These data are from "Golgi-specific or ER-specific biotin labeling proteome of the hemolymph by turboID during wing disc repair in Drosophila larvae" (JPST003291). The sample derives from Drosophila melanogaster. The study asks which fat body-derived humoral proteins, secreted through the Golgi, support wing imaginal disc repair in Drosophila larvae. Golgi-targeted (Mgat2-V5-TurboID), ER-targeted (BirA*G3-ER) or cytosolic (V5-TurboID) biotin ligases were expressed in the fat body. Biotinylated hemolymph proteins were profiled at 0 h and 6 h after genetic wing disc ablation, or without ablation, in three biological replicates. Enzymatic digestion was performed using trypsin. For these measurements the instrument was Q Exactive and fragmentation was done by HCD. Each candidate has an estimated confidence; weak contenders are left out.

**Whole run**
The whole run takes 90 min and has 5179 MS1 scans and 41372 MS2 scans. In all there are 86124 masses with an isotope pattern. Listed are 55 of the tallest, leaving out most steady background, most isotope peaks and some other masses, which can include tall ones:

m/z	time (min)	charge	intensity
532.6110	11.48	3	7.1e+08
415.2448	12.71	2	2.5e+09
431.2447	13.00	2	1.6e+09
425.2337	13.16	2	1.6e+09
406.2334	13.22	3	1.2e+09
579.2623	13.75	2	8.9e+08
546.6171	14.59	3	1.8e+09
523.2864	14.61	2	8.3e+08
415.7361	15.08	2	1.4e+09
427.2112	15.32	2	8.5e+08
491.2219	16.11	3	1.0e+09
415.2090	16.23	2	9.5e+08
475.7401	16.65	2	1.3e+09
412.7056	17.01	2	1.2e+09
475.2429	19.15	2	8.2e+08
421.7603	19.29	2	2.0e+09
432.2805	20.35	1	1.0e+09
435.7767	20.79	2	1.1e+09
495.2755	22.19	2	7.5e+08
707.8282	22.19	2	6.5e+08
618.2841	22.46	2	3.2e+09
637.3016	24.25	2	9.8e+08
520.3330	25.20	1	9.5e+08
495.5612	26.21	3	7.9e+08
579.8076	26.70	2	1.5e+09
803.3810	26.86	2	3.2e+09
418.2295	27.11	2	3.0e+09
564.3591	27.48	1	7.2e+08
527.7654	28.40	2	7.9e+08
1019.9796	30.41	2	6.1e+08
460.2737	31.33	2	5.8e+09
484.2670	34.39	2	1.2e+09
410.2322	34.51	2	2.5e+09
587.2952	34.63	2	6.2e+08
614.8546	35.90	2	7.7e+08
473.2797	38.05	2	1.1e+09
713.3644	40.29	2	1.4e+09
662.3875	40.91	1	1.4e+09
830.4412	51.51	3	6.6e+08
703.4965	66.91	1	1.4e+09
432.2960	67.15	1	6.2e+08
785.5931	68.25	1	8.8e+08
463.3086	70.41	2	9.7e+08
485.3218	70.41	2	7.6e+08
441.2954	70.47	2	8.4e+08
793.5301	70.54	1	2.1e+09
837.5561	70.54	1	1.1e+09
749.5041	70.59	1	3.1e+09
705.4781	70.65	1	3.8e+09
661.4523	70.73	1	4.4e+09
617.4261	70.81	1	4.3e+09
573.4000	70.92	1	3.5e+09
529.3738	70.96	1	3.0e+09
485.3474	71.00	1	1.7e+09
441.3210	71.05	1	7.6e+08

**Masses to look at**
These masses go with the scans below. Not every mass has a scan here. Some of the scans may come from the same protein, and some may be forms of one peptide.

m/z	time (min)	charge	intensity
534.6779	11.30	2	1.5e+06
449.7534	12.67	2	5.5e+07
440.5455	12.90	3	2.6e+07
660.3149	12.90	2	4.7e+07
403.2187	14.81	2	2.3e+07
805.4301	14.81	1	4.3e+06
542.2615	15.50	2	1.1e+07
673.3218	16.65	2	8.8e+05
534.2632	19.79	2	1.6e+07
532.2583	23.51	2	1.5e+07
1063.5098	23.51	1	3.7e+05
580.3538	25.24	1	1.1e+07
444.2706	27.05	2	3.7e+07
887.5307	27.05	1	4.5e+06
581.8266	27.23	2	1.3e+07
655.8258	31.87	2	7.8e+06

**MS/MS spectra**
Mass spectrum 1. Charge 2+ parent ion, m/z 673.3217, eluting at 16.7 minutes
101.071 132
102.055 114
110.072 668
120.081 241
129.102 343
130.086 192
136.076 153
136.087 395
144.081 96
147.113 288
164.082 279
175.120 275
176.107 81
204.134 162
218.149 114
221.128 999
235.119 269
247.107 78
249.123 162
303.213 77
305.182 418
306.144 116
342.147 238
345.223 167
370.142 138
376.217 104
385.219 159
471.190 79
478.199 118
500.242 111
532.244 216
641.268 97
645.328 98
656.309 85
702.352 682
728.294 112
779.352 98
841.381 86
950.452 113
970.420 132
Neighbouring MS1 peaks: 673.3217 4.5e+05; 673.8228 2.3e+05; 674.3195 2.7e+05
What each peak is: Imm-H = 110.072; y3 = 305.182; a1 = 136.087; y1-H2O = 129.102; y1 = 147.113; b1 = 164.082; b2 = 235.119; y1-NH3 = 130.086; Imm-Y = 136.076; Imm-Q = 101.071; b8 = 970.420; b4 = 478.199; Imm-E = 102.055; y2 = 218.149; b6 = 728.294; y4 = 376.217; b5 = 641.268; b7 = 841.381
Candidate: (+26.02)-HAQDYSLEASAK
Conf.: probable, 85%

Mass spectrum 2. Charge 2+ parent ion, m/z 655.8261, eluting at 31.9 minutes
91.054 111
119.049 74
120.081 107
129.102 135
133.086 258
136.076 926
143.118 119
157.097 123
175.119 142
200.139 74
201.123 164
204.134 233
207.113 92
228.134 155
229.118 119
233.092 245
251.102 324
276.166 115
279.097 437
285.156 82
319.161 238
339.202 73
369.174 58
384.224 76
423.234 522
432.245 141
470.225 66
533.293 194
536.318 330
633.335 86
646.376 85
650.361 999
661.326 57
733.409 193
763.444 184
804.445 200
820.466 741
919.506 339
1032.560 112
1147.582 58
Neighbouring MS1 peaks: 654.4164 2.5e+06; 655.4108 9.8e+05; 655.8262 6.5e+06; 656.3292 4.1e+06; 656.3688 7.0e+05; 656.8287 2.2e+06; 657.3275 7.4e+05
What each peak is: Imm-Y = 136.076; b2 = 279.097; a2 = 251.102; y3 = 319.161; y2 = 204.134; y8 = 804.445; y5 = 533.293; y7 = 733.409; y4 = 432.245; y1-H2O = 129.102; y10 = 1032.560; y6 = 646.376; y11 = 1147.582
Candidate: YDIDASLTLDGK
Conf.: confident, 99%

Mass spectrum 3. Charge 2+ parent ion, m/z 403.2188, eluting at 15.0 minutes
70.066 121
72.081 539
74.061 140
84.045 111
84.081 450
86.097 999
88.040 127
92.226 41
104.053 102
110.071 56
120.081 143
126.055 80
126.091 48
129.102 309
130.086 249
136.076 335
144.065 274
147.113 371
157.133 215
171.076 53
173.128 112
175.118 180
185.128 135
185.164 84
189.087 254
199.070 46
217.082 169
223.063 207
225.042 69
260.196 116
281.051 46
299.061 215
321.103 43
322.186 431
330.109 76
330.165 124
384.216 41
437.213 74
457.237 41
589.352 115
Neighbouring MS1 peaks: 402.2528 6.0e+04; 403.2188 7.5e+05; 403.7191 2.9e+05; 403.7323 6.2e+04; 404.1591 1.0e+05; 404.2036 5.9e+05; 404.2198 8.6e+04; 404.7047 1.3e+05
What each peak is: Imm-L/I = 86.097; Imm-K-NH3 = 84.081; y1 = 147.113; y1-H2O = 129.102; a2 = 189.087; y1-NH3 = 130.086; b2 = 217.082; Imm-T = 74.061; a1 = 88.040; SEL internal = 330.165; y2 = 260.196; y5 = 589.352; Imm-E-H2O = 84.045; b2-H2O = 199.070
Candidate: DTSELIK
Conf.: probable, 85%

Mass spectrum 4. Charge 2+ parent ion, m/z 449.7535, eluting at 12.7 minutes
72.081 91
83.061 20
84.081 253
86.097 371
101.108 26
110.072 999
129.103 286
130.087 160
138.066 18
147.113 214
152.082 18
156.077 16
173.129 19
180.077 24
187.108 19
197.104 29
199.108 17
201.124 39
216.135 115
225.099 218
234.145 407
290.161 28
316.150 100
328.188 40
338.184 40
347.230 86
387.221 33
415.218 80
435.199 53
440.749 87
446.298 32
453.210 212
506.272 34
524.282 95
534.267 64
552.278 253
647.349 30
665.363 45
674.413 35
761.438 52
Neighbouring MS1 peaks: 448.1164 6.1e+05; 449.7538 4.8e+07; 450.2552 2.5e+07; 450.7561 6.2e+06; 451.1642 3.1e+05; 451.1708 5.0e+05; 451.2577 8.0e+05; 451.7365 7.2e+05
What each peak is: Imm-H = 110.072; y2 = 234.145; Imm-L/I = 86.097; y1-H2O = 129.103; b5 = 552.278; Imm-K-NH3 = 84.081; b2 = 225.099; y1 = 147.113; b4 = 453.210; y1-NH3 = 130.087; y2-H2O = 216.135; SID internal = 316.150; a5 = 524.282; Imm-V = 72.081; precursor-H2O^2 = 440.749; y3 = 347.230; SIDV internal = 415.218; b5-H2O = 534.267; b4-H2O = 435.199; y7 = 761.438; b6 = 665.363; b3 = 338.184; IDV internal = 328.188; SI internal = 201.124; y6 = 674.413; y4 = 446.298; b6-H2O = 647.349; a2 = 197.104; Imm-K = 101.108; SI-CO internal = 173.129
Candidate: HSIDVISK
Conf.: confident, 99%

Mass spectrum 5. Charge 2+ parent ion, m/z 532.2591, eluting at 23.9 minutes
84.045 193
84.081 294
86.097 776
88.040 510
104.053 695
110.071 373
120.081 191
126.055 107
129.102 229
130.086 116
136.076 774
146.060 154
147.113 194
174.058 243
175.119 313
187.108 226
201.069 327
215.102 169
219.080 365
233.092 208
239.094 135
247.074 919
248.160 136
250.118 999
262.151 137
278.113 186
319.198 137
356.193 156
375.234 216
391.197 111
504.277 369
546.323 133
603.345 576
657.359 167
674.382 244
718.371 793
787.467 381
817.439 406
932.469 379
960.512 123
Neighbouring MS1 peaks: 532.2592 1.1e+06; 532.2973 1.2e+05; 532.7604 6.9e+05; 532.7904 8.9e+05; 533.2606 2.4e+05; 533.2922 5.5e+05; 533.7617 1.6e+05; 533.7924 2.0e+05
What each peak is: b2 = 247.074; y6 = 718.371; Imm-L/I = 86.097; Imm-M = 104.053; y5 = 603.345; Imm-D = 88.040; y7 = 817.439; y8 = 932.469; y4 = 504.277; a2 = 219.080; y1 = 175.119; DV-CO internal = 187.108; y3 = 375.234; Imm-E-H2O = 84.045; DV internal = 215.102; y2 = 262.151
Candidate: MDVDVEISR
Conf.: confident, 99%
Likely co-fragmented peptide: NYLQNLATK (2+, m/z 532.79): y1 = 147.113; y2 = 248.160; b2 = 278.113; y3 = 319.198; b3 = 391.197; y5 = 546.323; y6 = 674.382; y7 = 787.467

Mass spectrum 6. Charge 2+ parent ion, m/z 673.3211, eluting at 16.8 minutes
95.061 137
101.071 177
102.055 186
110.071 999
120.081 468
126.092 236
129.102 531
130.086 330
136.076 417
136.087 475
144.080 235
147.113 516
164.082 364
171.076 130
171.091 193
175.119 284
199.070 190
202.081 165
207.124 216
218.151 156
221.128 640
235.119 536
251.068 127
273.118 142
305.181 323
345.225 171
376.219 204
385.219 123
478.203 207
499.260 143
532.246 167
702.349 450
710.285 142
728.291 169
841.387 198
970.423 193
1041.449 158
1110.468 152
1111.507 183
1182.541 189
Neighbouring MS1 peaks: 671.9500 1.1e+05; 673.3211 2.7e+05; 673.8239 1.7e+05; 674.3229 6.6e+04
Same precursor as scan 1 and at about the same time. Shared peaks include that scan's b4, b6, b7, b8, y1, y2, y3 and y4.
What each peak is: Imm-H = 110.071; b2 = 235.119; y1-H2O = 129.102; y1 = 147.113; a1 = 136.087; Imm-Y = 136.076; b1 = 164.082; y1-NH3 = 130.086; y3 = 305.181; a2 = 207.124; b4 = 478.203; y4 = 376.219; b7 = 841.387; b8 = 970.423; y11 = 1182.541; Imm-E = 102.055; y10 = 1111.507; Imm-Q = 101.071; b6 = 728.291; b9 = 1041.449; y2 = 218.151; b10-H2O = 1110.468; b6-H2O = 710.285
Candidate: (+26.02)-HAQDYSLEASAK
Conf.: likely, 75%

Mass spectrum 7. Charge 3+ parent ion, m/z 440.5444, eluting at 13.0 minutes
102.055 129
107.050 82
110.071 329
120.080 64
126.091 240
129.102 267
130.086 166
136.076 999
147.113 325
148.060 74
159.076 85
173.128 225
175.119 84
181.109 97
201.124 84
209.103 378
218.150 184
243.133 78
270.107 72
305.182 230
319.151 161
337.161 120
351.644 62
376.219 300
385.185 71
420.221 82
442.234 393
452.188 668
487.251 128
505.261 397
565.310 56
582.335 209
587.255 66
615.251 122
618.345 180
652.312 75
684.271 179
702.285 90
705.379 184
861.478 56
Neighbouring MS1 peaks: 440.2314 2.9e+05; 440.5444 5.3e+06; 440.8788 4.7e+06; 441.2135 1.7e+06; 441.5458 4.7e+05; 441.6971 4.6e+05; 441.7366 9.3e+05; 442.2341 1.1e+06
Relative to scan 1, the neutral mass is about 26.02 Da lighter. Shared peaks include scan 1's y1, y2, y3 and y4. Moved by the same mass: that scan's b2 to 209.103, b4 to 452.188, b5 to 615.251, b6 to 702.285.
What each peak is: Imm-Y = 136.076; b4 = 452.188; y5 = 505.261; b2 = 209.103; Imm-H = 110.071; y1 = 147.113; y4 = 376.219; y1-H2O = 129.102; y3 = 305.182; y7 = 705.379; y2 = 218.150; y6 = 618.345; b6-H2O = 684.271; y1-NH3 = 130.086; b3-H2O = 319.151; Imm-E = 102.055; y5-H2O = 487.251; b5 = 615.251; b3 = 337.161; a2 = 181.109; b6 = 702.285; AS internal = 159.076; y2-NH3 = 201.124; LE internal = 243.133; a5 = 587.255; b6^2 = 351.644
Candidate: HAQDYSLEASAK
Conf.: confident, 99%

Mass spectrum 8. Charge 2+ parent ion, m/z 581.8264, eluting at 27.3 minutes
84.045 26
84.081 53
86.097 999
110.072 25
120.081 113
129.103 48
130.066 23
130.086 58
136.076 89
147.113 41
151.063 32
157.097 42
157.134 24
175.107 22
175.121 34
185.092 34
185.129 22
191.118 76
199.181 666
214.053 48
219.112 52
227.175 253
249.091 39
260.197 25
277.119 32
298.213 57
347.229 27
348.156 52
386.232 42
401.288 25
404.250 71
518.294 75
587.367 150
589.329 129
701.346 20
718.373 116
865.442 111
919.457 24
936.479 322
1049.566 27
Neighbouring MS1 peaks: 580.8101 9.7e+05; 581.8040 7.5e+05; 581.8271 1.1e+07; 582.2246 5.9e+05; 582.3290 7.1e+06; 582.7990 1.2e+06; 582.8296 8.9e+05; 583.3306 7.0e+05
What each peak is: Imm-L/I = 86.097; a2 = 199.181; y9 = 936.479; b2 = 227.175; y6 = 589.329; y7 = 718.373; Imm-F = 120.081; y8 = 865.442; AF-CO internal = 191.118; y5 = 518.294; y4 = 404.250; y1-NH3 = 130.086; b3 = 298.213; Imm-K-NH3 = 84.081; AF internal = 219.112; AFE internal = 348.156; y1-H2O = 129.103; y1 = 147.113; FE internal = 277.119; y3 = 347.229; y10 = 1049.566; Imm-E-H2O = 84.045; y2 = 260.197; y9-NH3 = 919.457; IA-CO internal = 157.134; IA internal = 185.129; y7-NH3 = 701.346
Candidate: IIAFEANGSLK
Conf.: confident, 99%

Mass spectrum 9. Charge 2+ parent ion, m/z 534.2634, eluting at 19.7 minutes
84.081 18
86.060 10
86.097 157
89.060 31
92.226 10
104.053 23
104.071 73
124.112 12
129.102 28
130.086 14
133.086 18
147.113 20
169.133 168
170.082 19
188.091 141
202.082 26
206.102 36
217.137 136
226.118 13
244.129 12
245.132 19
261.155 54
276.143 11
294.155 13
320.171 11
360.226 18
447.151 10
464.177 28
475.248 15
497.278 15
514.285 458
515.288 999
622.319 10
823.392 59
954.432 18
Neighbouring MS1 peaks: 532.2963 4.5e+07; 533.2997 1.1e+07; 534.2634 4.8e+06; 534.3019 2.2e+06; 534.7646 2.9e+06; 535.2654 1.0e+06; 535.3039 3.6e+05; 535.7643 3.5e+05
What each peak is: Imm-L/I = 86.097; a2 = 217.137; y7 = 823.392; y2 = 261.155; SNFD internal = 464.177; y1-H2O = 129.102; Imm-M = 104.053; y1 = 147.113; b2 = 245.132; y8 = 954.432; y3 = 360.226; Imm-K-NH3 = 84.081; y4 = 475.248; y1-NH3 = 130.086; y2-NH3 = 244.129; y5 = 622.319
Candidate: IMSNFDVNK
Conf.: confident, 99%

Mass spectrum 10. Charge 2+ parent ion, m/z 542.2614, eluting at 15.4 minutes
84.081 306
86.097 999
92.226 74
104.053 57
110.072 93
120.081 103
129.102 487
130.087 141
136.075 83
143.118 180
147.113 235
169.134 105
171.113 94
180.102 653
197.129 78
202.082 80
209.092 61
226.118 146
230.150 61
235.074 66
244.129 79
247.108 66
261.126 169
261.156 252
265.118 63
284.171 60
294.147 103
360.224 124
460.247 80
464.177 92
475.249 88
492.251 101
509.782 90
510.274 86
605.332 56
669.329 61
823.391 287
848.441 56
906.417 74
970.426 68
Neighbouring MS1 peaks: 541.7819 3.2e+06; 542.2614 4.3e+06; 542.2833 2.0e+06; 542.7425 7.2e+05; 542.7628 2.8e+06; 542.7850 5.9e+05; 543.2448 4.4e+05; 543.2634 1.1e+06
Against scan 9, the neutral mass is about 16.00 Da heavier. Shared peaks include that scan's y1, y2, y3, y4 and y7. Shifted by that mass: scan 9's b2 to 261.126, y8 to 970.426.
What each peak is: Imm-L/I = 86.097; y1-H2O = 129.102; Imm-K-NH3 = 84.081; y7 = 823.391; y2 = 261.156; y1 = 147.113; b2 = 261.126; y1-NH3 = 130.087; y3 = 360.224; Imm-F = 120.081; SNFD internal = 464.177; y4 = 475.249; SN internal = 202.082; y2-NH3 = 244.129; b2-CH4SO = 197.129; y8 = 970.426; M(+15.99)S internal = 235.074; Imm-M = 104.053
Candidate: IM(+15.99)SNFDVNK
Conf.: confident, 99%

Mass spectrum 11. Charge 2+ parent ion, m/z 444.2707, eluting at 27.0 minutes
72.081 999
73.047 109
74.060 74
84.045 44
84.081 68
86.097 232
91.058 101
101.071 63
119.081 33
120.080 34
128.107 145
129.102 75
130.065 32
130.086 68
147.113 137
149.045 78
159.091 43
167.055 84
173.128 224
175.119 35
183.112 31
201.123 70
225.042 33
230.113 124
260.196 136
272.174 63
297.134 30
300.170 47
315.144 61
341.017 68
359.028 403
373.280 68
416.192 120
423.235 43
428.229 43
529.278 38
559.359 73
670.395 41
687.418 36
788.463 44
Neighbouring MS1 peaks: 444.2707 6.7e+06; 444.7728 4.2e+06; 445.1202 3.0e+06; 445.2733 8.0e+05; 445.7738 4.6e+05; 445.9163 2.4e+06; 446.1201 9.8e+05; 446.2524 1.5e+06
What each peak is: Imm-V = 72.081; Imm-L/I = 86.097; a2 = 173.128; y1 = 147.113; y2 = 260.196; TQ internal = 230.113; TQW internal = 416.192; y1-H2O = 129.102; Imm-T = 74.060; y4 = 559.359; b2 = 201.123; y1-NH3 = 130.086; Imm-K-NH3 = 84.081; y3 = 373.280; Imm-Q = 101.071; WI-CO internal = 272.174; QW internal = 315.144; WI internal = 300.170; Imm-Q-NH3 = 84.045; y6 = 788.463; QWI internal = 428.229; Imm-W = 159.091; y5-NH3 = 670.395; TQWI internal = 529.278; y5 = 687.418; b2-H2O = 183.112
Candidate: VTQWILK
Conf.: confident, 99%

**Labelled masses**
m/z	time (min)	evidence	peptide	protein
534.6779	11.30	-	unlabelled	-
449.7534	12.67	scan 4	HSIDVISK	apolpp
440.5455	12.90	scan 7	HAQDYSLEASAK	apolpp
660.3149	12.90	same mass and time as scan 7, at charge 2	HAQDYSLEASAK	apolpp
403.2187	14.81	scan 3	DTSELIK	apolpp
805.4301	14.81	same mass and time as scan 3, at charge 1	DTSELIK	apolpp
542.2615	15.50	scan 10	IM(+15.99)SNFDVNK	apolpp
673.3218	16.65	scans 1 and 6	(+26.02)-HAQDYSLEASAK	apolpp
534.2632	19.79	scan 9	IMSNFDVNK	apolpp
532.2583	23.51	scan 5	MDVDVEISR	apolpp
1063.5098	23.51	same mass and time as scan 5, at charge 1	MDVDVEISR	apolpp
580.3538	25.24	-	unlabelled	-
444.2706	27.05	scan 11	VTQWILK	apolpp
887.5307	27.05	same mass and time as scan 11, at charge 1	VTQWILK	apolpp
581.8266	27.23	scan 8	IIAFEANGSLK	apolpp
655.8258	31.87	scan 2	YDIDASLTLDGK	apolpp

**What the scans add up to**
- Scans 1, 2, 3, 4, 5, 7, 8, 9, 10 and 11: 8 peptides of Apolipophorins (apolpp, Q9V496). These scans cover residues 1262-1279, 1296-1307, 1311-1318, 1371-1377, 1394-1400, 1469-1480 and 1508-1518 of its 3351 residues. Scan 6 may belong here too.